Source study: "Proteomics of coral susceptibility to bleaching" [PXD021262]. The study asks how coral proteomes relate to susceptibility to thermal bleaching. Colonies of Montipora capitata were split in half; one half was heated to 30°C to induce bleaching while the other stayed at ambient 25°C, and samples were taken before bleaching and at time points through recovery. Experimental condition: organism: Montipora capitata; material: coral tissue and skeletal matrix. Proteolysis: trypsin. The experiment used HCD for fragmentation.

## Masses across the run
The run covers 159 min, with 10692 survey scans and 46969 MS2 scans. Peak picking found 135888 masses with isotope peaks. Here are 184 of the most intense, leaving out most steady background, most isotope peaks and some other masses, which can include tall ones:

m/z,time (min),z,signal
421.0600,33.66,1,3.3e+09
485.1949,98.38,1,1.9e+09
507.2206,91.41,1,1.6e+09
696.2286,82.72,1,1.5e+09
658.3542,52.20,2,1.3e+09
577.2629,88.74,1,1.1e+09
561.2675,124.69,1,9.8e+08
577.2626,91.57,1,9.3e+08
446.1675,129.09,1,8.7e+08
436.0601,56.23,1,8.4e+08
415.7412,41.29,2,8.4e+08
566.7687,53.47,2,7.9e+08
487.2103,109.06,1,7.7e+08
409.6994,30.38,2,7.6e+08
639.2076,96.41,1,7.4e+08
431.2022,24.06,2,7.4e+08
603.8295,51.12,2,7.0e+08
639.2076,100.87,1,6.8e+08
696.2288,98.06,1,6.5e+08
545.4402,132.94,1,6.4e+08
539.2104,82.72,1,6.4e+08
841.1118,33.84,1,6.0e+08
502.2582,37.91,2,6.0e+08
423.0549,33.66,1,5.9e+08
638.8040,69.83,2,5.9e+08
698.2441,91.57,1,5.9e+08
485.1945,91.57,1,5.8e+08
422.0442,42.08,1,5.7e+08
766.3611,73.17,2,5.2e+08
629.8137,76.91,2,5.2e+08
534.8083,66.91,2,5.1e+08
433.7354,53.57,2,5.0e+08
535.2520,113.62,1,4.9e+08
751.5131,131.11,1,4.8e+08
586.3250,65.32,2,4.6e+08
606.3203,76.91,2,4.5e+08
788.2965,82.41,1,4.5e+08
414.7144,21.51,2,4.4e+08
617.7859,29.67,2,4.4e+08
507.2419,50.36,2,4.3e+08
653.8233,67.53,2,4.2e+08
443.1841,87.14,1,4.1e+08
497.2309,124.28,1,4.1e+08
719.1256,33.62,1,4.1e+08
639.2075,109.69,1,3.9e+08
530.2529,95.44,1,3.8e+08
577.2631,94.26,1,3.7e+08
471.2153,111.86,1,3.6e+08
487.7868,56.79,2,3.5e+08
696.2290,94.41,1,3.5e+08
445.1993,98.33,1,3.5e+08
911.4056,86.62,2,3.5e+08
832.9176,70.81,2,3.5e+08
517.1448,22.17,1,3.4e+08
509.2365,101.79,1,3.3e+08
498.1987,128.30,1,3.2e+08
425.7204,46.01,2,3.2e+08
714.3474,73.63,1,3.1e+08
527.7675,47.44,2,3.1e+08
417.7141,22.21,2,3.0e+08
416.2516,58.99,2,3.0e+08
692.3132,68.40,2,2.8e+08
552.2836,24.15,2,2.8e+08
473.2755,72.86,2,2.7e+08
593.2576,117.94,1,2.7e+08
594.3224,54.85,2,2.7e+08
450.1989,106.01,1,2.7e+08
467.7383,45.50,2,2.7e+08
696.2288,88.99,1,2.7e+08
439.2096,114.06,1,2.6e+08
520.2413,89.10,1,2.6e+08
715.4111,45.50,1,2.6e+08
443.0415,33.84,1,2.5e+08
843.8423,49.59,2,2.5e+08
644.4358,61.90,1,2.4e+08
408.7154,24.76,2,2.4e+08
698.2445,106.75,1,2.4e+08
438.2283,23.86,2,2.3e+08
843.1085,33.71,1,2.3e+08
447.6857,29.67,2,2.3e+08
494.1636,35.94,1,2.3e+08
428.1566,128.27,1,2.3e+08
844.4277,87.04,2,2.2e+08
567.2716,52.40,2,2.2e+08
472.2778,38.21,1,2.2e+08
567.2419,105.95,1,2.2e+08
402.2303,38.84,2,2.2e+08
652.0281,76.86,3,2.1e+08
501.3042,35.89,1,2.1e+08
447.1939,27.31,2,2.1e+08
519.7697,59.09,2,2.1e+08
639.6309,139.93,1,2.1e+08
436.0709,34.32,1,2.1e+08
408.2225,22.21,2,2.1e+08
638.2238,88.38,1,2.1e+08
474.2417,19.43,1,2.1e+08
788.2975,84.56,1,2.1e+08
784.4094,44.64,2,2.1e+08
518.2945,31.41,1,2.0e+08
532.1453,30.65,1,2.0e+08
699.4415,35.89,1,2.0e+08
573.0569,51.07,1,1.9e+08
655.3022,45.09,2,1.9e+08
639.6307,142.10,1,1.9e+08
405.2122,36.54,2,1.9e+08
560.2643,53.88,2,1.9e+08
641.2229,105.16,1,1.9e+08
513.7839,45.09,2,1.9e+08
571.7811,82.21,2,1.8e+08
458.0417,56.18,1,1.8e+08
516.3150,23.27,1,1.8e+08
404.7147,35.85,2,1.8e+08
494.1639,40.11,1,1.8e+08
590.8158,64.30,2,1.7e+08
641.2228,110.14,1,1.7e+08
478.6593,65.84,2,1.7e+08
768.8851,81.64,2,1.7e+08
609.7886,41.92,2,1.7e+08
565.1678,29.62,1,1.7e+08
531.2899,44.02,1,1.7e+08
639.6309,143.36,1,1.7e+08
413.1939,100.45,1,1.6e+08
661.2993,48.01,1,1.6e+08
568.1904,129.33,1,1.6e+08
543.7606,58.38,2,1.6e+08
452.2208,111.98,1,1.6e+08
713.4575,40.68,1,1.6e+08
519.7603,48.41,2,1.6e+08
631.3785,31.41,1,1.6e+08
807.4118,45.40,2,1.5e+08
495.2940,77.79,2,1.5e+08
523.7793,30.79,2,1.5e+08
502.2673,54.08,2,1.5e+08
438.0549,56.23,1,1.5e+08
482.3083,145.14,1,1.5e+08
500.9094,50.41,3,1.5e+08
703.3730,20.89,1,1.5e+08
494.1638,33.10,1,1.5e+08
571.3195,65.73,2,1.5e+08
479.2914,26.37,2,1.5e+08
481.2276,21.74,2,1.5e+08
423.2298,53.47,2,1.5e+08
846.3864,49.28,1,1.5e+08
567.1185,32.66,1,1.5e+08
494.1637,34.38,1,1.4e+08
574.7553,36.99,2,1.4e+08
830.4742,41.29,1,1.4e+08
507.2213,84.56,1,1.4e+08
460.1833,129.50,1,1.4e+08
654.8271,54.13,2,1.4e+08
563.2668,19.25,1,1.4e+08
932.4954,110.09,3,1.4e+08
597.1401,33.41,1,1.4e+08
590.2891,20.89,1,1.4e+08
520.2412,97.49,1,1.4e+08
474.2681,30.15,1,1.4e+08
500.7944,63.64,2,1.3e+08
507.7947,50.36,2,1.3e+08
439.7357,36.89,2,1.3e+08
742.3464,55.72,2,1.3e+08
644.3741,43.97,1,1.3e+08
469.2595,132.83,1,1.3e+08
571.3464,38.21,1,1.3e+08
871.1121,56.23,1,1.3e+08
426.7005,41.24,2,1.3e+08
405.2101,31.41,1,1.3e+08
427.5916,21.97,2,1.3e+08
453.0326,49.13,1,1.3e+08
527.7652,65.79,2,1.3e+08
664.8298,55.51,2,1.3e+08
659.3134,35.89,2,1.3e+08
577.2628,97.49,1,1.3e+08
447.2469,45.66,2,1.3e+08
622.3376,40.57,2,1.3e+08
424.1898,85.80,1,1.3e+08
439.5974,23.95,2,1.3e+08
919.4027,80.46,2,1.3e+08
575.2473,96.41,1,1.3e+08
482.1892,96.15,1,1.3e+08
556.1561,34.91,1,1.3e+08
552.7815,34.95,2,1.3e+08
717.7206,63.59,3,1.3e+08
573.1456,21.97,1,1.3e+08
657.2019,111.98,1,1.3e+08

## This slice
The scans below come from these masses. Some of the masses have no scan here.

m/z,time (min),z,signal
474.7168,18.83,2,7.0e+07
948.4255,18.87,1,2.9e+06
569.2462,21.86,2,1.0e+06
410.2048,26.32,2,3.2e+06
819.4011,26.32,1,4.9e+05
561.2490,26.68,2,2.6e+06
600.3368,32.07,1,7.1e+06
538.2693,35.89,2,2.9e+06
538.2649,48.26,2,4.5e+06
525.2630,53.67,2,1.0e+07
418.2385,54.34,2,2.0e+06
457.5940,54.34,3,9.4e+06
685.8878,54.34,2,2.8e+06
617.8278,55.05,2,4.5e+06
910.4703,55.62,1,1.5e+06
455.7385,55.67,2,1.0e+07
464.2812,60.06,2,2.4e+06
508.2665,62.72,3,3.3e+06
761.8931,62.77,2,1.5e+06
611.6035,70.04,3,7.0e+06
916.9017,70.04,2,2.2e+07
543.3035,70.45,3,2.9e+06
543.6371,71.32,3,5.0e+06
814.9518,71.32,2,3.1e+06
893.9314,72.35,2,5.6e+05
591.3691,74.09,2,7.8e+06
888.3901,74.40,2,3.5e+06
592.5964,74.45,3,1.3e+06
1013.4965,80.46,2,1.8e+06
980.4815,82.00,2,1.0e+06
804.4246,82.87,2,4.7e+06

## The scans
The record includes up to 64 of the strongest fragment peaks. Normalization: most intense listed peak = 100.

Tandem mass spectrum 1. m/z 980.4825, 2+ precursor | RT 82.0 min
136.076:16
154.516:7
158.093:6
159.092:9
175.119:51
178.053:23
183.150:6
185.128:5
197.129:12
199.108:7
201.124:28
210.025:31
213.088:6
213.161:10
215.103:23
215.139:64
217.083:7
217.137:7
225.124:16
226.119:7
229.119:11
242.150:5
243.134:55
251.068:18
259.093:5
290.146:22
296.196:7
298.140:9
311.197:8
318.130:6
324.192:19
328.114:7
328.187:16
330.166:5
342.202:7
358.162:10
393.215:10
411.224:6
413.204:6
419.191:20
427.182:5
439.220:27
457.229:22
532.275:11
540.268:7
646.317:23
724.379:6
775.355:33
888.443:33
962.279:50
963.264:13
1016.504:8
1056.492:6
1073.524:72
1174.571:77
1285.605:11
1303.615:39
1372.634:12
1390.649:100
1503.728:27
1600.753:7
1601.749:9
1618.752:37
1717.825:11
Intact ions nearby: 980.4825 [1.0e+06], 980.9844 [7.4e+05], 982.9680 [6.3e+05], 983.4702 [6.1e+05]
Interpretation: ELVDLSETGQLENLEDR
Reliability: 99%
Alternative assignments: -
Fragment matches: 175.119 (y1), 290.146 (y2), 419.191 (y3), 532.275 (y4), 646.317 (y5), 775.355 (y6), 888.443 (y7), 1016.504 (y8), 1073.524 (y9), 1174.571 (y10), 1303.615 (y11), 1390.649 (y12), 1503.728 (y13), 1618.752 (y14), 1717.825 (y15), 243.134 (b2), 342.202 (b3), 457.229 (b4), 158.093 (y1-NH3), 1056.492 (y9-NH3), 1285.605 (y11-H2O), 1372.634 (y12-H2O), 1600.753 (y14-H2O), 225.124 (b2-H2O), 324.192 (b3-H2O), 439.220 (b4-H2O), 215.139 (a2), 201.124 (int. LS), 213.161 (int. LV), 215.103 (int. VD), 217.083 (int. SE), 229.119 (int. DL), 242.150 (int. QL), 318.130 (int. SET), 328.187 (int. LVD), 330.166 (int. LSE), 358.162 (int. LED), 1601.749 (y14-H2O 13C)

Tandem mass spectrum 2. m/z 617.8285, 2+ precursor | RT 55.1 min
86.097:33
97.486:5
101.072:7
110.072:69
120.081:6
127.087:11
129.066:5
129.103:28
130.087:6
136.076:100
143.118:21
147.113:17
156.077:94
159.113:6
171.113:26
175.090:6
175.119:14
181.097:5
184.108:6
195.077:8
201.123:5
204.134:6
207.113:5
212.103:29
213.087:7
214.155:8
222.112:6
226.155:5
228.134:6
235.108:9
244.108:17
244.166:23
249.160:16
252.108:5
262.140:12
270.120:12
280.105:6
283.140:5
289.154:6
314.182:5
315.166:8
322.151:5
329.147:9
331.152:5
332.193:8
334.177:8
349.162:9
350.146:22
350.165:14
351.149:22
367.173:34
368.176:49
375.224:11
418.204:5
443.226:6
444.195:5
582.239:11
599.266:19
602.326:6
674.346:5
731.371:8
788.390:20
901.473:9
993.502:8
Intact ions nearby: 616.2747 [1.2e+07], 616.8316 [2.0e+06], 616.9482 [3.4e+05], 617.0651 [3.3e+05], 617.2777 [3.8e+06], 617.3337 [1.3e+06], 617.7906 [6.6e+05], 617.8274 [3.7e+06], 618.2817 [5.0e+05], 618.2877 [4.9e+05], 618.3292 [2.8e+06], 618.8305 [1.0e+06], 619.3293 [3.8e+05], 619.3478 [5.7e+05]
Interpretation: VAYLNN[+0.9840]VQQGK
Reliability: 75%
Alternative assignments: VAYLNNVQ[+0.9840]QGK (20%)
The site of the modification is ambiguous.
Fragment matches, taking the likeliest candidate: 147.113 (y1), 204.134 (y2), 332.193 (y3), 674.346 (y6), 788.390 (y7), 901.473 (y8), 171.113 (b2), 334.177 (b3), 129.103 (y1-H2O), 130.087 (y1-NH3), 314.182 (y3-H2O), 315.166 (y3-NH3), 443.226 (y4-NH3), 143.118 (a2), 329.147 (int. NN[+0.9840]V), 86.097 (imm(L/I)), 101.072 (imm(Q)), 136.076 (imm(Y))

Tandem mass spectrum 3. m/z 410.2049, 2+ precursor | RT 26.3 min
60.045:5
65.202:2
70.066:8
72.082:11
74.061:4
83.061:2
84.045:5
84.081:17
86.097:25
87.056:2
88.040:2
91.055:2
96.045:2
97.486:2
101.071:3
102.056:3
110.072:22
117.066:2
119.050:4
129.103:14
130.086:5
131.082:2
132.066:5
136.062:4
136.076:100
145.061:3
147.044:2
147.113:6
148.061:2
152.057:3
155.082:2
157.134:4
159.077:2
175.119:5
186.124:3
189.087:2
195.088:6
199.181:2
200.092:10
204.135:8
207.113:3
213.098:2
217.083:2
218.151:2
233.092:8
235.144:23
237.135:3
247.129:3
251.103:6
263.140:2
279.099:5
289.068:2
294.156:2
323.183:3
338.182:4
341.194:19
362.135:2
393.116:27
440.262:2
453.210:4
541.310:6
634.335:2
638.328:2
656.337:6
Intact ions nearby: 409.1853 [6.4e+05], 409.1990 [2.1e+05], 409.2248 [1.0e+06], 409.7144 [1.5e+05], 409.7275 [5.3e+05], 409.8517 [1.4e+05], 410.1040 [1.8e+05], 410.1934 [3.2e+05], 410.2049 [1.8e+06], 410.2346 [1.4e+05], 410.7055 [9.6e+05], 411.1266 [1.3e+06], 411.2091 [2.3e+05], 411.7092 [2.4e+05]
Interpretation: YDTVHGK
Reliability: 98%
Alternative assignments: -
Fragment matches: 147.113 (y1), 204.135 (y2), 341.194 (y3), 440.262 (y4), 541.310 (y5), 656.337 (y6), 279.099 (b2), 129.103 (y1-H2O), 130.086 (y1-NH3), 186.124 (y2-H2O), 323.183 (y3-H2O), 638.328 (y6-H2O), 362.135 (b3-H2O), 251.103 (a2), 189.087 (int. DT-CO), 195.088 (int. HG), 217.083 (int. DT), 237.135 (int. VH), 294.156 (int. VHG), 338.182 (int. TVH), 453.210 (int. DTVH), 72.082 (imm(V)), 74.061 (imm(T)), 84.081 (imm(K-NH3)), 88.040 (imm(D)), 110.072 (imm(H)), 136.076 (imm(Y))

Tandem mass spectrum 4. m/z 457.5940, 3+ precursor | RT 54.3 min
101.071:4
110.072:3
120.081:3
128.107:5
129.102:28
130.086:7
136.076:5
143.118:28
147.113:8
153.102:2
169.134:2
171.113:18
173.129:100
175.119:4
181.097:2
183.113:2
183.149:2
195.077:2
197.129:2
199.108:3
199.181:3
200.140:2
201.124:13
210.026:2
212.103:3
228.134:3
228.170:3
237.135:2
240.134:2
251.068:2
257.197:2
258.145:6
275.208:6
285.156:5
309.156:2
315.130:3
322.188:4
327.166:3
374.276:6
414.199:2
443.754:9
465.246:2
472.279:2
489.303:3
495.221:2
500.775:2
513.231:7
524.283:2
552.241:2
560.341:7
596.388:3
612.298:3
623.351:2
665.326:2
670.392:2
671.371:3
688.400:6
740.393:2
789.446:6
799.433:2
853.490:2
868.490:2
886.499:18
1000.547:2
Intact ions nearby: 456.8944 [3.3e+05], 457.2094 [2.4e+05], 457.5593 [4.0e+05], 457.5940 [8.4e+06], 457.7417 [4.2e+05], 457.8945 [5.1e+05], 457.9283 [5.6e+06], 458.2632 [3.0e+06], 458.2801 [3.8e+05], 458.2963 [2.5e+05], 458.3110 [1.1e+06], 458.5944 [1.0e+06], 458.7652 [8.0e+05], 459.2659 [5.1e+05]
Interpretation: SLGLNPTQADVKK
Reliability: 99%
Alternative assignments: -
Fragment matches: 147.113 (y1), 275.208 (y2), 374.276 (y3), 489.303 (y4), 560.341 (y5), 688.400 (y6), 789.446 (y7), 886.499 (y8), 443.754 (y8^2), 1000.547 (y9), 500.775 (y9^2), 201.124 (b2), 258.145 (b3), 129.102 (y1-H2O), 130.086 (y1-NH3), 257.197 (y2-H2O), 472.279 (y4-NH3), 670.392 (y6-H2O), 671.371 (y6-NH3), 868.490 (y8-H2O), 183.113 (b2-H2O), 240.134 (b3-H2O), 173.129 (a2), 143.118 (int. LG-CO), 171.113 (int. LG), 181.097 (int. PT-H2O), 199.108 (int. PT), 200.140 (int. LN-CO), 212.103 (int. NP), 228.134 (int. LN), 228.170 (int. VK), 285.156 (int. GLN), 309.156 (int. PTQ-H2O), 315.130 (int. QAD), 327.166 (int. PTQ), 414.199 (int. QADV), 513.231 (int. PTQAD), 612.298 (int. PTQADV), 101.071 (imm(Q))

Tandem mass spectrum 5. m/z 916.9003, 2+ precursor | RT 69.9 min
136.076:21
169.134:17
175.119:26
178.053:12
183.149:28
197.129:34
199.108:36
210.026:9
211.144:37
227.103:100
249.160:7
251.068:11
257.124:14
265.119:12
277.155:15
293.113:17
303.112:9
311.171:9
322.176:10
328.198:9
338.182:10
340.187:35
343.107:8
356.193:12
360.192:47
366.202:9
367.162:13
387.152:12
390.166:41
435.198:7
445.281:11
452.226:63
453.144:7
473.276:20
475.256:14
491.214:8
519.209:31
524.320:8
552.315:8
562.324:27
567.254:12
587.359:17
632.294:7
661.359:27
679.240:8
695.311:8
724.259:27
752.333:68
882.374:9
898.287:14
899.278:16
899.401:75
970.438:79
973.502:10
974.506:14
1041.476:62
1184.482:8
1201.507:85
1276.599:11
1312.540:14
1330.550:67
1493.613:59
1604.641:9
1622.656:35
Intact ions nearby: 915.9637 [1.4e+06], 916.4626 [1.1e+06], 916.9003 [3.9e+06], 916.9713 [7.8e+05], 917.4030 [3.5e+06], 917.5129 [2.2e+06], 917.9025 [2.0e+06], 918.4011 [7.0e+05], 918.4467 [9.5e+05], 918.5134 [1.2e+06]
Interpretation: LPEYEC[+57.0215]AAFGQDNYR
Reliability: 99%
Alternative assignments: -
Fragment matches: 175.119 (y1), 338.182 (y2), 452.226 (y3), 567.254 (y4), 695.311 (y5), 752.333 (y6), 899.401 (y7), 970.438 (y8), 1041.476 (y9), 1201.507 (y10), 1330.550 (y11), 1493.613 (y12), 1622.656 (y13), 211.144 (b2), 340.187 (b3), 632.294 (b5), 435.198 (y3-NH3), 882.374 (y7-NH3), 1184.482 (y10-NH3), 1312.540 (y11-H2O), 1604.641 (y13-H2O), 322.176 (b3-H2O), 183.149 (a2), 199.108 (int. PE-CO), 227.103 (int. PE), 265.119 (int. EY-CO), 293.113 (int. EY), 303.112 (int. C[+57.0215]AA), 390.166 (int. PEY), 453.144 (int. YEC[+57.0215]), 519.209 (int. PEYE), 679.240 (int. PEYEC[+57.0215]), 136.076 (imm(Y))

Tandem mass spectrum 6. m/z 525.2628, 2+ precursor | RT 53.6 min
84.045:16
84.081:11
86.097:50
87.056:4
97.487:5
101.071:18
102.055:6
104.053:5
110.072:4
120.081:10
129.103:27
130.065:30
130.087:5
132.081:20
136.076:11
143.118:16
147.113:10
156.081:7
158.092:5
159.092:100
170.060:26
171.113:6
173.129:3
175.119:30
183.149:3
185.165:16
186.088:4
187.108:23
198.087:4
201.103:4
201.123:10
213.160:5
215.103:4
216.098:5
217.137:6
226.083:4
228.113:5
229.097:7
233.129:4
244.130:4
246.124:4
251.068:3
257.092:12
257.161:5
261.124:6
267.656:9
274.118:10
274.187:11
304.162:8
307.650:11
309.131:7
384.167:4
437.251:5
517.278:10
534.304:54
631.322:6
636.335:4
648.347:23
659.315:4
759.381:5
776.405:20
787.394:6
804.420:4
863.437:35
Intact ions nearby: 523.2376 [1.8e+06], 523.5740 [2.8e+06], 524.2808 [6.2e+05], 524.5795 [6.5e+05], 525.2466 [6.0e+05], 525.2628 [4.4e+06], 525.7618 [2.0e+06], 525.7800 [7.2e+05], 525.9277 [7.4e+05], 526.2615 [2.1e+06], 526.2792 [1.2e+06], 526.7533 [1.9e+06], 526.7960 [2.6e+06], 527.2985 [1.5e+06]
Interpretation: WSQNPYVR
Reliability: 99%
Alternative assignments: -
Fragment matches: 175.119 (y1), 274.187 (y2), 437.251 (y3), 534.304 (y4), 267.656 (y4^2), 648.347 (y5), 776.405 (y6), 863.437 (y7), 274.118 (b2), 158.092 (y1-NH3), 257.161 (y2-NH3), 517.278 (y4-NH3), 631.322 (y5-NH3), 759.381 (y6-NH3), 384.167 (b3-H2O), 246.124 (a2), 198.087 (int. SQ-H2O), 216.098 (int. SQ), 233.129 (int. PY-CO), 261.124 (int. PY), 84.045 (imm(Q-NH3)), 87.056 (imm(N)), 101.071 (imm(Q)), 136.076 (imm(Y)), 159.092 (imm(W))

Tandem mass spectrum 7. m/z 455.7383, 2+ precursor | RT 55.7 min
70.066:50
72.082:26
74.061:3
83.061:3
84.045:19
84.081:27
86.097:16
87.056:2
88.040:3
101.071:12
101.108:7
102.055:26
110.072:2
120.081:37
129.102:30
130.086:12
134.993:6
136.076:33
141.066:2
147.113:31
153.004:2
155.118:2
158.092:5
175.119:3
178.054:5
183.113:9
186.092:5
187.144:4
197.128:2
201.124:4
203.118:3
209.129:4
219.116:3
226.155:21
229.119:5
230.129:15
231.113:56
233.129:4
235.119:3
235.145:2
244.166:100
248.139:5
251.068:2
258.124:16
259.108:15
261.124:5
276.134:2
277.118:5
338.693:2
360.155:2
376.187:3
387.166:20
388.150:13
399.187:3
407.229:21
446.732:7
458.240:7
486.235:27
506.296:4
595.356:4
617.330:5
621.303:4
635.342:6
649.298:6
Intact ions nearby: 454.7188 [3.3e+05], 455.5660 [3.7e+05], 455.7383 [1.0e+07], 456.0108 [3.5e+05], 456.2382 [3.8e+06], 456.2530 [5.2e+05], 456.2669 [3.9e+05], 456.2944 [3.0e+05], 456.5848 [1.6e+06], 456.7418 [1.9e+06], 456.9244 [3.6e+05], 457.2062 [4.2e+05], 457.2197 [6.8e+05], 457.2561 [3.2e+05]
Interpretation: QFEVYPK
Reliability: 99%
Alternative assignments: -
Fragment matches: 147.113 (y1), 244.166 (y2), 407.229 (y3), 506.296 (y4), 635.342 (y5), 276.134 (b2), 129.102 (y1-H2O), 130.086 (y1-NH3), 226.155 (y2-H2O), 617.330 (y5-H2O), 258.124 (b2-H2O), 259.108 (b2-NH3), 387.166 (b3-H2O), 388.150 (b3-NH3), 486.235 (b4-H2O), 649.298 (b5-H2O), 101.071 (a1), 248.139 (a2), 446.732 (prec-H2O^2), 201.124 (int. EV-CO), 229.119 (int. EV), 233.129 (int. YP-CO), 261.124 (int. YP), 277.118 (int. FE), 376.187 (int. FEV), 70.066 (imm(P)), 72.082 (imm(V)), 84.045 (imm(E-H2O)), 84.081 (imm(K-NH3)), 101.108 (imm(K)), 102.055 (imm(E)), 120.081 (imm(F)), 136.076 (imm(Y))

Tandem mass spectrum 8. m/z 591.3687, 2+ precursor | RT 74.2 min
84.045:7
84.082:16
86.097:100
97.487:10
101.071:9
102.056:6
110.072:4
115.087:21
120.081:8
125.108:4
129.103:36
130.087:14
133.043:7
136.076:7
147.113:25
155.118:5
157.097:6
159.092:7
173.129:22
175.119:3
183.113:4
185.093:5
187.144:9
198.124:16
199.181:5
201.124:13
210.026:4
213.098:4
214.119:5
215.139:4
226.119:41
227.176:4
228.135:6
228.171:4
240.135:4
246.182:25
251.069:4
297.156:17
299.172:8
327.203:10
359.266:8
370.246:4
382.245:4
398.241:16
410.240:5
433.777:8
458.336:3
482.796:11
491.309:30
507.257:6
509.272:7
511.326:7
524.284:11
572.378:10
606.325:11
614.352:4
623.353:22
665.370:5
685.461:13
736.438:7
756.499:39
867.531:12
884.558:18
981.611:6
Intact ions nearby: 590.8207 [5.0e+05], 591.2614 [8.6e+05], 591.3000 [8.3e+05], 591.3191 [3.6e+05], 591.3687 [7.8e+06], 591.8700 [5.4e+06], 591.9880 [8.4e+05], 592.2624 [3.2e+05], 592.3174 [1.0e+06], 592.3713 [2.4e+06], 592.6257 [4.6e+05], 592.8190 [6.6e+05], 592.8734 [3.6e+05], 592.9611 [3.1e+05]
Interpretation: LSPQALNVIVK
Reliability: 99%
Alternative assignments: -
Fragment matches: 147.113 (y1), 246.182 (y2), 359.266 (y3), 458.336 (y4), 572.378 (y5), 685.461 (y6), 756.499 (y7), 884.558 (y8), 981.611 (y9), 491.309 (y9^2), 201.124 (b2), 129.103 (y1-H2O), 130.087 (y1-NH3), 228.171 (y2-H2O), 867.531 (y8-NH3), 482.796 (y9-NH3^2), 183.113 (b2-H2O), 173.129 (a2), 157.097 (int. SP-CO), 185.093 (int. SP), 198.124 (int. PQ-CO), 214.119 (int. NV), 226.119 (int. PQ), 228.135 (int. LN), 297.156 (int. PQA), 299.172 (int. ALN), 327.203 (int. LNV), 398.241 (int. ALNV), 410.240 (int. PQAL), 524.284 (int. PQALN), 623.353 (int. PQALNV), 84.045 (imm(Q-NH3)), 84.082 (imm(K-NH3)), 86.097 (imm(L/I)), 101.071 (imm(Q))

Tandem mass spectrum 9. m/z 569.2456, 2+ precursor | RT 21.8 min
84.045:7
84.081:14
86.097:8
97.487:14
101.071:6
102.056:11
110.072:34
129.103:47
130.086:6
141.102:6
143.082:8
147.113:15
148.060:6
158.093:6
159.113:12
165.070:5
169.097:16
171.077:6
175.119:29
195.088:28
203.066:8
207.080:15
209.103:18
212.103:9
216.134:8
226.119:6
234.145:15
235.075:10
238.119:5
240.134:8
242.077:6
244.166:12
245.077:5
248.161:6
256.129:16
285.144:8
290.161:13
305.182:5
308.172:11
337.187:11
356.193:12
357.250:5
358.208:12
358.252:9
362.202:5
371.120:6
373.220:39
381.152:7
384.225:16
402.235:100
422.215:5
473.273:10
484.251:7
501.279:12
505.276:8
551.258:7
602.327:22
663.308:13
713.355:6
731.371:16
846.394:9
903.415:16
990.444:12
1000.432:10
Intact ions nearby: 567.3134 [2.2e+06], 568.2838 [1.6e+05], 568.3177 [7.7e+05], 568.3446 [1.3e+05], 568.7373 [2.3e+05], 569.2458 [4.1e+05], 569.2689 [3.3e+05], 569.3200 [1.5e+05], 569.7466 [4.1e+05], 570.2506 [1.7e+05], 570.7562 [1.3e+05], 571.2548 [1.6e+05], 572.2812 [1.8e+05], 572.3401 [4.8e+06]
Interpretation: M[+15.9949]SGDETQPTR
Reliability: 99%
Alternative assignments: -
Fragment matches: 175.119 (y1), 373.220 (y3), 501.279 (y4), 602.327 (y5), 731.371 (y6), 846.394 (y7), 903.415 (y8), 990.444 (y9), 235.075 (b2), 158.093 (y1-NH3), 356.193 (y3-NH3), 484.251 (y4-NH3), 713.355 (y6-H2O), 171.077 (b2-CH4SO), 207.080 (a2), 84.045 (imm(E-H2O)), 101.071 (imm(Q)), 102.056 (imm(E))

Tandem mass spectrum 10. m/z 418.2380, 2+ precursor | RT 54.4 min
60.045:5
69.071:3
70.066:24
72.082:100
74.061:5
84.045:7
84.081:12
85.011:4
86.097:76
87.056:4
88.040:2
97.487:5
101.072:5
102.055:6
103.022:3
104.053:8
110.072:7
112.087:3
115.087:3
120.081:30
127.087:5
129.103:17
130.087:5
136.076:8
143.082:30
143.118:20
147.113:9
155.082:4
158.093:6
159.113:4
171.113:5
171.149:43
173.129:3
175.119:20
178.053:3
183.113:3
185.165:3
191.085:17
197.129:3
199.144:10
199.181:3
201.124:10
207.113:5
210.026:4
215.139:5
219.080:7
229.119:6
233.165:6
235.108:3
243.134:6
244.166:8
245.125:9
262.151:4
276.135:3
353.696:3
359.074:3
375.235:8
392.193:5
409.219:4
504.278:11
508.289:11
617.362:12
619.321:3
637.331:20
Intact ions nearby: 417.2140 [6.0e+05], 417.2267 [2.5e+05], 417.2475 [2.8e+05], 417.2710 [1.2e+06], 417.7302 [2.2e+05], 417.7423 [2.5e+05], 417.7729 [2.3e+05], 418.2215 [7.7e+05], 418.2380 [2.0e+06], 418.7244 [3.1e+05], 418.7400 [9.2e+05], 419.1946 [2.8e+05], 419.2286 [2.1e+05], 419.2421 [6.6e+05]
Interpretation: VVEVFSR
Reliability: 95%
Alternative assignments: -
Fragment matches: 175.119 (y1), 262.151 (y2), 409.219 (y3), 508.289 (y4), 637.331 (y5), 199.144 (b2), 158.093 (y1-NH3), 245.125 (y2-NH3), 392.193 (y3-NH3), 619.321 (y5-H2O), 171.149 (a2), 60.045 (imm(S)), 72.082 (imm(V)), 84.045 (imm(E-H2O)), 102.055 (imm(E)), 112.087 (imm(R-NH3)), 120.081 (imm(F))

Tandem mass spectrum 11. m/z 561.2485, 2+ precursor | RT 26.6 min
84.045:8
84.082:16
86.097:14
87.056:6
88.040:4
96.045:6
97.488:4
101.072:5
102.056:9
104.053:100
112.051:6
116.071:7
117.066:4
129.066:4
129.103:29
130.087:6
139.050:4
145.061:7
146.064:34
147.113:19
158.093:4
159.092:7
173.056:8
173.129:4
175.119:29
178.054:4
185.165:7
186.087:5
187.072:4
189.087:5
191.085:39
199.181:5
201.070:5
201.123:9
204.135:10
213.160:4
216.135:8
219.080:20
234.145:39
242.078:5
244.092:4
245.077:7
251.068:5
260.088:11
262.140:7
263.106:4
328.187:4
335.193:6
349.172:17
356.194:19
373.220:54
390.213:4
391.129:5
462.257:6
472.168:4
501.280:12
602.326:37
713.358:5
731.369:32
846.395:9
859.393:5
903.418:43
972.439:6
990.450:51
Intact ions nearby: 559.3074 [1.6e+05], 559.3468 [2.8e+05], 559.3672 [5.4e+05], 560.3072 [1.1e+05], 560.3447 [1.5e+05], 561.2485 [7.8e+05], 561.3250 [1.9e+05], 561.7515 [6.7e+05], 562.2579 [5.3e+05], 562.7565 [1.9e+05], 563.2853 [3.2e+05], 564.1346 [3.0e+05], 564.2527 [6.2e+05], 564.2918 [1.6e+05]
Relative to scan 9, the neutral mass is about 15.99 Da lighter. Recurring here: that scan's y1, y3, y4, y5, y6, y7, y8 and y9. Shifted by that mass: scan 9's b2 to 219.080.
Interpretation: MSGDETQPTR
Reliability: 95%
Alternative assignments: -
Fragment matches: 175.119 (y1), 373.220 (y3), 501.280 (y4), 602.326 (y5), 731.369 (y6), 846.395 (y7), 903.418 (y8), 990.450 (y9), 219.080 (b2), 391.129 (b4), 158.093 (y1-NH3), 356.194 (y3-NH3), 713.358 (y6-H2O), 972.439 (y9-H2O), 201.070 (b2-H2O), 191.085 (a2), 117.066 (int. SG-CO), 145.061 (int. SG), 173.056 (int. GD), 242.078 (int. SGD-H2O), 245.077 (int. DE), 260.088 (int. SGD), 84.045 (imm(E-H2O)), 88.040 (imm(D)), 101.072 (imm(Q)), 102.056 (imm(E)), 104.053 (imm(M))

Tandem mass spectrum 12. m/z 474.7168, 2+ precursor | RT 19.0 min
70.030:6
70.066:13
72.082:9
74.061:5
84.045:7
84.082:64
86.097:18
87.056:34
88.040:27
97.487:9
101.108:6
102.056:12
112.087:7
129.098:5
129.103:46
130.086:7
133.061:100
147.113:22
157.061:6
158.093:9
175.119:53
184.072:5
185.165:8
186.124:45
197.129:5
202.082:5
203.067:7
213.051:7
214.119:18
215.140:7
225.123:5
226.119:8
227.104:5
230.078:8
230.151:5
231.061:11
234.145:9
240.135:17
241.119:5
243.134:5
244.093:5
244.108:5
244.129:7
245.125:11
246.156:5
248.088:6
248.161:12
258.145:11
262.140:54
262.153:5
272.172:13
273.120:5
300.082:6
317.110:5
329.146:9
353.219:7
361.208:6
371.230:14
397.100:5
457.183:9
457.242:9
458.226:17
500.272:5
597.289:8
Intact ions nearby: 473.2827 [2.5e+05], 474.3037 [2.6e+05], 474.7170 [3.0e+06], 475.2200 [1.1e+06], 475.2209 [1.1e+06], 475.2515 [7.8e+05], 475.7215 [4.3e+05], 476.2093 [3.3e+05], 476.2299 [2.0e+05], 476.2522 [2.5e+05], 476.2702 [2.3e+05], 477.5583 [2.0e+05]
Interpretation: KELENSDN
Reliability: 85%
Alternative assignments: -
Fragment matches: 133.061 (y1), 248.088 (y2), 258.145 (b2), 371.230 (b3), 500.272 (b4), 230.078 (y2-H2O), 231.061 (y2-NH3), 317.110 (y3-H2O), 240.135 (b2-H2O), 241.119 (b2-NH3), 353.219 (b3-H2O), 597.289 (b5-NH3), 101.108 (a1), 230.151 (a2), 84.045 (imm(E-H2O)), 84.082 (imm(K-NH3)), 86.097 (imm(L/I)), 87.056 (imm(N)), 88.040 (imm(D)), 102.056 (imm(E))

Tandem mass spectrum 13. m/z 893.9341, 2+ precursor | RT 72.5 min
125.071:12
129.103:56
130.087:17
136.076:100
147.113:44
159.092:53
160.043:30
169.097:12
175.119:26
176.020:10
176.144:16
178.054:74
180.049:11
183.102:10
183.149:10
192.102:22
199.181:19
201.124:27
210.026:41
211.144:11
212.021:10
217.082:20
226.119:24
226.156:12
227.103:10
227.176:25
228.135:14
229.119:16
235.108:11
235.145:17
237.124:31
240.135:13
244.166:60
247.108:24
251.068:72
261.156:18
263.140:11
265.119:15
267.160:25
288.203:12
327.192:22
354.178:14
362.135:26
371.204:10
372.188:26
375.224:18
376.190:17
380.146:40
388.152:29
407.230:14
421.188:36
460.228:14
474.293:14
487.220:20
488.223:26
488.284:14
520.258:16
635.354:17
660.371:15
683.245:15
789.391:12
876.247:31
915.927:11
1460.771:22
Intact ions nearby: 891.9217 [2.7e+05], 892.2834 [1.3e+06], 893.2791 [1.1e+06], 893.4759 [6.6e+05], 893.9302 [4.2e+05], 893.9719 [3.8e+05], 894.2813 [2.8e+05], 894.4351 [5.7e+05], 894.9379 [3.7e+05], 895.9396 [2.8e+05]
Interpretation: YTDLGTGSDLEFVQNK
Reliability: 90%
Alternative assignments: -
Fragment matches: 147.113 (y1), 261.156 (y2), 488.284 (y4), 635.354 (y5), 265.119 (b2), 380.146 (b3), 129.103 (y1-H2O), 130.087 (y1-NH3), 371.204 (y3-H2O), 372.188 (y3-NH3), 247.108 (b2-H2O), 362.135 (b3-H2O), 237.124 (a2), 376.190 (int. EFV), 136.076 (imm(Y))

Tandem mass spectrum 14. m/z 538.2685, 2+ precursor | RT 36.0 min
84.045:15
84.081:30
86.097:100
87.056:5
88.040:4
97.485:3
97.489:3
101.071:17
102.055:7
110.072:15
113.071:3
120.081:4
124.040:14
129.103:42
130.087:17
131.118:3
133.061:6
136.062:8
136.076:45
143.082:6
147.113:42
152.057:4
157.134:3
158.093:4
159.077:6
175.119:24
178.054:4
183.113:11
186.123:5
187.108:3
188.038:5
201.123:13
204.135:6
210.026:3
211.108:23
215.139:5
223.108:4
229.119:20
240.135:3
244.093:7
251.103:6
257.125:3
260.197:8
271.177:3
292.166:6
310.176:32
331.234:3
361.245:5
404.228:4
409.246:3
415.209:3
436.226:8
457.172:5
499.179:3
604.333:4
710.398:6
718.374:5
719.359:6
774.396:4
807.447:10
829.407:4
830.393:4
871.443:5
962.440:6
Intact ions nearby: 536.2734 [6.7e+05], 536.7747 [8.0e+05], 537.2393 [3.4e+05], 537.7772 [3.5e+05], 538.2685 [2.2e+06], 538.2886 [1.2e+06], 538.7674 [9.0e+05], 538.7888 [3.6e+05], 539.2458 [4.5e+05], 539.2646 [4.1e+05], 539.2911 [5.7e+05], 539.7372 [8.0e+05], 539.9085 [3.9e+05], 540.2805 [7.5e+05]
Interpretation: LDQDNETLK
Reliability: 99%
Alternative assignments: -
Fragment matches: 147.113 (y1), 260.197 (y2), 361.245 (y3), 604.333 (y5), 719.359 (y6), 962.440 (y8), 229.119 (b2), 129.103 (y1-H2O), 130.087 (y1-NH3), 829.407 (y7-H2O), 830.393 (y7-NH3), 415.209 (y7-H2O^2), 211.108 (b2-H2O), 201.123 (a2), 84.045 (imm(E-H2O)), 84.081 (imm(K-NH3)), 86.097 (imm(L/I)), 87.056 (imm(N)), 88.040 (imm(D)), 101.071 (imm(Q)), 102.055 (imm(E))

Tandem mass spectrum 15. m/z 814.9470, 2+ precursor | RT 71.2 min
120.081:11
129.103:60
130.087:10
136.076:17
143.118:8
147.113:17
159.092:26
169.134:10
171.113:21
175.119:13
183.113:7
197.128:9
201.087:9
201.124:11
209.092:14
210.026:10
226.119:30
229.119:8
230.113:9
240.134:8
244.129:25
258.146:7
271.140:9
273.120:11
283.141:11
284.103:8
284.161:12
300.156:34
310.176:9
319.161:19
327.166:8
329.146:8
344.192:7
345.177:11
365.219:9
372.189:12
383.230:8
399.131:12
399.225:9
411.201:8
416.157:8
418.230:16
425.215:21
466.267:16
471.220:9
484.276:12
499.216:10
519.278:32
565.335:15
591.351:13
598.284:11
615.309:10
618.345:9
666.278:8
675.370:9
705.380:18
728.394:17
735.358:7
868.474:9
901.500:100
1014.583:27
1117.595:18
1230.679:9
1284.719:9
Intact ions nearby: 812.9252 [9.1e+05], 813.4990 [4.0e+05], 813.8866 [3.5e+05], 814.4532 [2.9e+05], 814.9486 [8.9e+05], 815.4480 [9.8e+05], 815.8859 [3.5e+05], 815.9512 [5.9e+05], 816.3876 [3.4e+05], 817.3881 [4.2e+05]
Interpretation: VAEVIAEQ[+0.9840]LGVEKDK
Reliability: 95%
Alternative assignments: -
Fragment matches: 147.113 (y1), 519.278 (y4), 618.345 (y5), 675.370 (y6), 171.113 (b2), 300.156 (b3), 399.225 (b4), 129.103 (y1-H2O), 130.087 (y1-NH3), 244.129 (y2-H2O), 565.335 (b6-H2O), 143.118 (a2)

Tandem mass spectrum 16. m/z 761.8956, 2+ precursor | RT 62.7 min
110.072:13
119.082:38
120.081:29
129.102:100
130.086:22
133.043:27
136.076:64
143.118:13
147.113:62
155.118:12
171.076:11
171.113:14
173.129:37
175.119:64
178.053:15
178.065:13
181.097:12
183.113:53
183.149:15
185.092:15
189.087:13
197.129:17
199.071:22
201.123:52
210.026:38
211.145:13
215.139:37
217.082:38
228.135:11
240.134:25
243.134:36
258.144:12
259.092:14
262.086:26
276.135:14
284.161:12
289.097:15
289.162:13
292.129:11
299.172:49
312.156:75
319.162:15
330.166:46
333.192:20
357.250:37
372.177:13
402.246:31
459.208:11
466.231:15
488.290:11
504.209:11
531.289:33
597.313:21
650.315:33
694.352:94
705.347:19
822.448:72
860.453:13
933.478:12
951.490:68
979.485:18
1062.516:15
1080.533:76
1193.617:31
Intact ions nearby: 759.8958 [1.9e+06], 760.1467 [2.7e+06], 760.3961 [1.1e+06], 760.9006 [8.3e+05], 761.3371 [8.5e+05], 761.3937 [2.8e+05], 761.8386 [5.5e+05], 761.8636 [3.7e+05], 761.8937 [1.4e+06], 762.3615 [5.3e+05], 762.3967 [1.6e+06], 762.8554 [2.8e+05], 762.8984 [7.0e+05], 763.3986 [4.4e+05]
Interpretation: LSELEEKYEINR
Reliability: 99%
Alternative assignments: -
Fragment matches: 175.119 (y1), 289.162 (y2), 402.246 (y3), 531.289 (y4), 694.352 (y5), 822.448 (y6), 951.490 (y7), 1080.533 (y8), 1193.617 (y9), 597.313 (y9^2), 705.347 (y11^2), 201.123 (b2), 330.166 (b3), 933.478 (y7-H2O), 1062.516 (y8-H2O), 183.113 (b2-H2O), 312.156 (b3-H2O), 173.129 (a2), 189.087 (int. SE-CO), 199.071 (int. SE-H2O), 215.139 (int. EL-CO), 217.082 (int. SE), 228.135 (int. IN), 240.134 (int. EK-H2O), 243.134 (int. EL), 258.144 (int. EK), 259.092 (int. EE), 372.177 (int. ELE), 459.208 (int. SELE), 136.076 (imm(Y))

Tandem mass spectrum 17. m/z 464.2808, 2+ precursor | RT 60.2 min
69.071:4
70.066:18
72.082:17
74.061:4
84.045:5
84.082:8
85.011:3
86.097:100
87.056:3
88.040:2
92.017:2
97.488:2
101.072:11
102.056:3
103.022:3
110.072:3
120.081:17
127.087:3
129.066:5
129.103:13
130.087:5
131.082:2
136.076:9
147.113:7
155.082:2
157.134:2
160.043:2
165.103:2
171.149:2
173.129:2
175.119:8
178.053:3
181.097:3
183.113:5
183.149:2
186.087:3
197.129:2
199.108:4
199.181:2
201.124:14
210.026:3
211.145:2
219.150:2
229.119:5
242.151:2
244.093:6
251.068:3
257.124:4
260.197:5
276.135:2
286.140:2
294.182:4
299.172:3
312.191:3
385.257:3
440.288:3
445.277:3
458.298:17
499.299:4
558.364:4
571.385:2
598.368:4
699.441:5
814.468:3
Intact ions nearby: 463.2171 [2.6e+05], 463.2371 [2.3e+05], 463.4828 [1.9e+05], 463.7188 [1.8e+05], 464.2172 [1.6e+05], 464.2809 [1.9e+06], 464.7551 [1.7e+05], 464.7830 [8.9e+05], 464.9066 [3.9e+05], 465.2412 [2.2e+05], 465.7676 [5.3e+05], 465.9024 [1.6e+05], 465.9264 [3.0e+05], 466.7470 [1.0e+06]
Interpretation: IDGALPTIK
Reliability: 99%
Alternative assignments: -
Fragment matches: 147.113 (y1), 260.197 (y2), 458.298 (y4), 571.385 (y5), 699.441 (y7), 814.468 (y8), 229.119 (b2), 286.140 (b3), 129.103 (y1-H2O), 130.087 (y1-NH3), 440.288 (y4-H2O), 201.124 (a2), 101.072 (int. GA-CO), 129.066 (int. GA), 181.097 (int. PT-H2O), 183.149 (int. LP-CO), 199.108 (int. PT), 211.145 (int. LP), 242.151 (int. GAL), 244.093 (int. DGA), 294.182 (int. LPT-H2O), 312.191 (int. LPT), 70.066 (imm(P)), 74.061 (imm(T)), 84.082 (imm(K-NH3)), 86.097 (imm(L/I)), 88.040 (imm(D))

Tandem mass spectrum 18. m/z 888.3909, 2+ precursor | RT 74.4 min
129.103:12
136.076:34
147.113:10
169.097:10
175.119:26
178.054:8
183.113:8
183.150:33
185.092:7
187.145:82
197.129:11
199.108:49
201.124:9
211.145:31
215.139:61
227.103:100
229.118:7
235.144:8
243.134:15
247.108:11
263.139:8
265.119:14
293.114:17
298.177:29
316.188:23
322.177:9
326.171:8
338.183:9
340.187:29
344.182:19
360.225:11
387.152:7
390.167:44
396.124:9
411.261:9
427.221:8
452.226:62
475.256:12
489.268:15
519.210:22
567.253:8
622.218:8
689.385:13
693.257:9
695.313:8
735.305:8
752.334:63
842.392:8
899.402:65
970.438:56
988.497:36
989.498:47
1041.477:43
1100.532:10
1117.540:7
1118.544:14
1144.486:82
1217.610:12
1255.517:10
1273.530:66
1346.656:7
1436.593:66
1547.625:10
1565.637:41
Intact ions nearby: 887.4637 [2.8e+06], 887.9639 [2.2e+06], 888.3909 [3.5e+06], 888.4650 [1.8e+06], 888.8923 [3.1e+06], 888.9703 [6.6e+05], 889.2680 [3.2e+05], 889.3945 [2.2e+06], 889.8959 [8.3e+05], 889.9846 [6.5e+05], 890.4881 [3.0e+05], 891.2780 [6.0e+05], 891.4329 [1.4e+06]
Against scan 5, this peptide measures about 57.02 Da lighter. Shared peaks include scan 5's y2, y3, y4, y5, y6, y7, y8 and y9. Shifted by that mass: that scan's y10 to 1144.486, y11 to 1273.530, y12 to 1436.593, y13 to 1565.637.
Interpretation: LPEYECAAFGQDNYR
Reliability: 99%
Alternative assignments: -
Fragment matches: 175.119 (y1), 338.183 (y2), 452.226 (y3), 567.253 (y4), 695.313 (y5), 752.334 (y6), 899.402 (y7), 970.438 (y8), 1041.477 (y9), 1144.486 (y10), 1273.530 (y11), 1436.593 (y12), 1565.637 (y13), 211.145 (b2), 340.187 (b3), 735.305 (b6), 1255.517 (y11-H2O), 1547.625 (y13-H2O), 322.177 (b3-H2O), 183.150 (a2), 199.108 (int. PE-CO), 227.103 (int. PE), 265.119 (int. EY-CO), 293.114 (int. EY), 390.167 (int. PEY), 396.124 (int. YEC), 519.210 (int. PEYE), 622.218 (int. PEYEC), 693.257 (int. PEYECA), 136.076 (imm(Y))

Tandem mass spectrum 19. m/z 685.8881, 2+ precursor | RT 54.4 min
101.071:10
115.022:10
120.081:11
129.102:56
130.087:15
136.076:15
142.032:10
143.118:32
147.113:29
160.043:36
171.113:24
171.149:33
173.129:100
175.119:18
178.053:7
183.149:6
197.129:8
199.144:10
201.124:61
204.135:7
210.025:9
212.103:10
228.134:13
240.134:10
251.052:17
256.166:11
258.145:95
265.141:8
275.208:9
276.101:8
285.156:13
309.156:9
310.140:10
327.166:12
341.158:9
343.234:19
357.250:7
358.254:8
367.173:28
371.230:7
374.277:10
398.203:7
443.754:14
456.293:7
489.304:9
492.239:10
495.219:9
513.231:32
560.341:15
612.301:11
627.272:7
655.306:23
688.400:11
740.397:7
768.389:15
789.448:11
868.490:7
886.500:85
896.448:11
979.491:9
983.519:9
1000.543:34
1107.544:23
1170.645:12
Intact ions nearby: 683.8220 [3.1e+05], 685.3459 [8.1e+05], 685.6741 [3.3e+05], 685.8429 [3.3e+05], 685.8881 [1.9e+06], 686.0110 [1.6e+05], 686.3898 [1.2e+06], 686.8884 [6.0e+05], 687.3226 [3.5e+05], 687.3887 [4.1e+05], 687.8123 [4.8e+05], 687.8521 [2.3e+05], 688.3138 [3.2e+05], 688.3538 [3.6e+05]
Same neutral mass as scan 4, in a different charge state and at about the same time. The peaks in common include that scan's y3, y4, y5, y6, y7, y8, y8^2 and y9.
Interpretation: SLGLNPTQADVKK
Reliability: 99%
Alternative assignments: -
Fragment matches: 147.113 (y1), 275.208 (y2), 374.277 (y3), 489.304 (y4), 560.341 (y5), 688.400 (y6), 789.448 (y7), 886.500 (y8), 443.754 (y8^2), 1000.543 (y9), 1170.645 (y11), 201.124 (b2), 258.145 (b3), 371.230 (b4), 129.102 (y1-H2O), 130.087 (y1-NH3), 357.250 (y3-NH3), 868.490 (y8-H2O), 983.519 (y9-NH3), 240.134 (b3-H2O), 979.491 (b10-H2O), 173.129 (a2), 343.234 (a4), 143.118 (int. LG-CO), 171.113 (int. LG), 212.103 (int. NP), 228.134 (int. LN), 285.156 (int. GLN), 309.156 (int. PTQ-H2O), 327.166 (int. PTQ), 398.203 (int. PTQA), 513.231 (int. PTQAD), 612.301 (int. PTQADV), 101.071 (imm(Q))

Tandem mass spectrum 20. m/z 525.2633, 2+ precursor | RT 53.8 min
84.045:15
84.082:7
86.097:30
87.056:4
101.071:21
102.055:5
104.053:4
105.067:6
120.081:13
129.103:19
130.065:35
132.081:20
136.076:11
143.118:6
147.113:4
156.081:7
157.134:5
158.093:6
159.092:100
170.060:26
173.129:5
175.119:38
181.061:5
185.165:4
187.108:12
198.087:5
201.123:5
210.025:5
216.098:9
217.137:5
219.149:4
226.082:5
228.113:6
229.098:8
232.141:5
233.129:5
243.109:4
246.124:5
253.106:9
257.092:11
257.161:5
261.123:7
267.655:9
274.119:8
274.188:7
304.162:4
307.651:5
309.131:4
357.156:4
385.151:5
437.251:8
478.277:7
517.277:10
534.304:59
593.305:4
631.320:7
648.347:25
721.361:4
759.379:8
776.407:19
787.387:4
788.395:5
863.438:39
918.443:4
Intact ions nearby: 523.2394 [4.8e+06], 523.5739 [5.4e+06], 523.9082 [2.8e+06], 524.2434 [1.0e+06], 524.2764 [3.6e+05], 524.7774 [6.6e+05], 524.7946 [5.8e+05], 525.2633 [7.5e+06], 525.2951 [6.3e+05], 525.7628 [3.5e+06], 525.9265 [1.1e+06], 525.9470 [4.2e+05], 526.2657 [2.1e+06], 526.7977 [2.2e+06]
The same precursor as scan 6 and at about the same time. Recurring here: scan 6's y1, y2, y3, y4, y4^2, y5, y6 and y7.
Interpretation: WSQNPYVR
Reliability: 99%
Alternative assignments: -
Fragment matches: 175.119 (y1), 274.188 (y2), 437.251 (y3), 534.304 (y4), 267.655 (y4^2), 648.347 (y5), 776.407 (y6), 863.438 (y7), 274.119 (b2), 158.093 (y1-NH3), 257.161 (y2-NH3), 517.277 (y4-NH3), 631.320 (y5-NH3), 759.379 (y6-NH3), 385.151 (b3-NH3), 246.124 (a2), 198.087 (int. SQ-H2O), 216.098 (int. SQ), 233.129 (int. PY-CO), 243.109 (int. QN), 261.123 (int. PY), 84.045 (imm(Q-NH3)), 87.056 (imm(N)), 101.071 (imm(Q)), 136.076 (imm(Y)), 159.092 (imm(W))

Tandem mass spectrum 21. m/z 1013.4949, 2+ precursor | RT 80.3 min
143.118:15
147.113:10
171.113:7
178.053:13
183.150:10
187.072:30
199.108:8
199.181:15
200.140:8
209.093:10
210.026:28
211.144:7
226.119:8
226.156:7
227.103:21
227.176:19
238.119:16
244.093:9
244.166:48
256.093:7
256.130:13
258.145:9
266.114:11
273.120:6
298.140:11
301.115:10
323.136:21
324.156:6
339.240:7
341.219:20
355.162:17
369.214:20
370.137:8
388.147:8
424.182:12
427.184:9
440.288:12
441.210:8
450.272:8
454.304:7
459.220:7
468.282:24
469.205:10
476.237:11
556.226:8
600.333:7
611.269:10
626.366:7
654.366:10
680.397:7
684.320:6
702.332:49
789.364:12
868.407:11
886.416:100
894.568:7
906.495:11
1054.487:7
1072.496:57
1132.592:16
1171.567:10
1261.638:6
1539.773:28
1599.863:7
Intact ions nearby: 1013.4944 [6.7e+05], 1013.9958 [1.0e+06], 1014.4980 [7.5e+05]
Interpretation: GGGESVPTGLVWPSPEAEEK
Reliability: 99%
Alternative assignments: -
Fragment matches: 147.113 (y1), 476.237 (y4), 702.332 (y6), 789.364 (y7), 886.416 (y8), 1072.496 (y9), 1171.567 (y10), 1539.773 (y14), 301.115 (b4), 388.147 (b5), 258.145 (y2-H2O), 684.320 (y6-H2O), 868.407 (y8-H2O), 1054.487 (y9-H2O), 370.137 (b5-H2O), 469.205 (b6-H2O), 273.120 (a4), 238.119 (int. PTG-H2O), 244.093 (int. GGE), 256.130 (int. PTG), 298.140 (int. PEA), 369.214 (int. PTGL), 427.184 (int. PEAE), 468.282 (int. PTGLV), 556.226 (int. PEAEE), 611.269 (int. PSPEAE), 654.366 (int. PTGLVW)

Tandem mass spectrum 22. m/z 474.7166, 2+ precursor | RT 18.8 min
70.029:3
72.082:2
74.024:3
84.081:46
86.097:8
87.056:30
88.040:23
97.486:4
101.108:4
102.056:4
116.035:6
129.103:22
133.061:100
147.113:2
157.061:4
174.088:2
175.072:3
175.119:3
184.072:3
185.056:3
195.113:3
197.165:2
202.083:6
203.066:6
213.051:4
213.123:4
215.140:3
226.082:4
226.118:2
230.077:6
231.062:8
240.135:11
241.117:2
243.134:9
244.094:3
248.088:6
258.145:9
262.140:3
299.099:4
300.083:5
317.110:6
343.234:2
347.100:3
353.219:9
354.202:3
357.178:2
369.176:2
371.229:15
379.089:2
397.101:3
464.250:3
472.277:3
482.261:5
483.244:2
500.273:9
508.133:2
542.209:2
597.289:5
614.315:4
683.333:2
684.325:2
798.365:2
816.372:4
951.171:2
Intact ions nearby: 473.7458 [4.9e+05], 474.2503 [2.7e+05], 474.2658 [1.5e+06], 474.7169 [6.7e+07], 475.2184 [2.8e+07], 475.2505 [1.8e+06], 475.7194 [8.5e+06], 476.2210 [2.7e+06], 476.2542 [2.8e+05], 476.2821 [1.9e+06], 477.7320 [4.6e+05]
Same precursor as scan 12 and at about the same time. Shared peaks include that scan's b2, b3, b4, y1 and y2.
Interpretation: KELENSDN
Reliability: 95%
Alternative assignments: -
Fragment matches: 133.061 (y1), 248.088 (y2), 258.145 (b2), 371.229 (b3), 500.273 (b4), 614.315 (b5), 816.372 (b7), 116.035 (y1-NH3), 230.077 (y2-H2O), 231.062 (y2-NH3), 317.110 (y3-H2O), 240.135 (b2-H2O), 241.117 (b2-NH3), 353.219 (b3-H2O), 354.202 (b3-NH3), 482.261 (b4-H2O), 483.244 (b4-NH3), 597.289 (b5-NH3), 683.333 (b6-H2O), 684.325 (b6-NH3), 798.365 (b7-H2O), 101.108 (a1), 343.234 (a3), 472.277 (a4), 174.088 (int. NS-CO), 175.072 (int. SD-CO), 184.072 (int. NS-H2O), 185.056 (int. SD-H2O), 202.083 (int. NS), 203.066 (int. SD), 215.140 (int. EL-CO), 226.082 (int. EN-H2O), 243.134 (int. EL), 244.094 (int. EN), 357.178 (int. LEN), 84.081 (imm(K-NH3)), 86.097 (imm(L/I)), 87.056 (imm(N)), 88.040 (imm(D)), 102.056 (imm(E))

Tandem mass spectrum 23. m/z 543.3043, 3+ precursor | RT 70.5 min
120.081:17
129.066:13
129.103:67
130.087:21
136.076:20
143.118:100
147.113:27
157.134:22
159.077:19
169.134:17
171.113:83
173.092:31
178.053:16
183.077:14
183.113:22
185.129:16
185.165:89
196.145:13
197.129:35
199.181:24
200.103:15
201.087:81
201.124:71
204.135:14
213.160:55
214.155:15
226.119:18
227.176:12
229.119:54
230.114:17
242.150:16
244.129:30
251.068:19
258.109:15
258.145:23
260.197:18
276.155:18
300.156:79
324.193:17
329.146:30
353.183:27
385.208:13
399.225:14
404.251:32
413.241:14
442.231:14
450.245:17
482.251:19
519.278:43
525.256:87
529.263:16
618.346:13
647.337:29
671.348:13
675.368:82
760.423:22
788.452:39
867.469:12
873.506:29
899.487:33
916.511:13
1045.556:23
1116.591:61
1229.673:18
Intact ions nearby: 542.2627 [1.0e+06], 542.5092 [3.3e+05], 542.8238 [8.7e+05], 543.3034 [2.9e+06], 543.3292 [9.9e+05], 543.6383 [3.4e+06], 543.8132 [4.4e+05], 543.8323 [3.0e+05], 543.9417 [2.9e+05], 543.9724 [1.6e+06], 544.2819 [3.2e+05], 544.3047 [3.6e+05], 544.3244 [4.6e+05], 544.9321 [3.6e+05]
Compared with scan 15, this peptide measures about 0.99 Da lighter. Recurring here: that scan's b2, b3, b4, y1, y4, y5 and y6.
Interpretation: VAEVIAEQLGVEKDK
Reliability: 99%
Alternative assignments: -
Fragment matches: 147.113 (y1), 519.278 (y4), 618.346 (y5), 675.368 (y6), 788.452 (y7), 916.511 (y8), 1045.556 (y9), 1116.591 (y10), 1229.673 (y11), 171.113 (b2), 300.156 (b3), 399.225 (b4), 129.103 (y1-H2O), 130.087 (y1-NH3), 244.129 (y2-H2O), 899.487 (y8-NH3), 450.245 (y8-NH3^2), 143.118 (a2), 329.146 (int. AEQ), 413.241 (int. AEVI), 442.231 (int. IAEQ)

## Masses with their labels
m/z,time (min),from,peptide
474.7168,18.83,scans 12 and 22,KELENSDN
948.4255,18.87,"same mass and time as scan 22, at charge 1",KELENSDN
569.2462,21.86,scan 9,M[+15.9949]SGDETQPTR
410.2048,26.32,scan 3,YDTVHGK
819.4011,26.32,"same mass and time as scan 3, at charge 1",YDTVHGK
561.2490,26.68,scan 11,MSGDETQPTR
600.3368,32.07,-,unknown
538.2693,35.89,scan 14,LDQDNETLK
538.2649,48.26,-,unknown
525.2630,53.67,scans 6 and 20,WSQNPYVR
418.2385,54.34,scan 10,VVEVFSR
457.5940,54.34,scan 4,SLGLNPTQADVKK
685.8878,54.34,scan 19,SLGLNPTQADVKK
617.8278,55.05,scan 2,VAYLNN[+0.9840]VQQGK (site uncertain)
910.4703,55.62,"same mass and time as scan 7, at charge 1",QFEVYPK
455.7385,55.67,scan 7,QFEVYPK
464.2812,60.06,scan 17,IDGALPTIK
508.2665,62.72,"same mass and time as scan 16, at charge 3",LSELEEKYEINR
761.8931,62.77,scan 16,LSELEEKYEINR
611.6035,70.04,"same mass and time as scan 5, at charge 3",LPEYEC[+57.0215]AAFGQDNYR
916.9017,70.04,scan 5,LPEYEC[+57.0215]AAFGQDNYR
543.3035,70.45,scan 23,VAEVIAEQLGVEKDK
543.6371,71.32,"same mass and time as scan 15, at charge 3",VAEVIAEQ[+0.9840]LGVEKDK
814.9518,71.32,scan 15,VAEVIAEQ[+0.9840]LGVEKDK
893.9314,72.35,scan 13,YTDLGTGSDLEFVQNK
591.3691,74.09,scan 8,LSPQALNVIVK
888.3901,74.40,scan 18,LPEYECAAFGQDNYR
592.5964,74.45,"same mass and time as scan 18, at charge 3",LPEYECAAFGQDNYR
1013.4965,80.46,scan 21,GGGESVPTGLVWPSPEAEEK
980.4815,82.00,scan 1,ELVDLSETGQLENLEDR
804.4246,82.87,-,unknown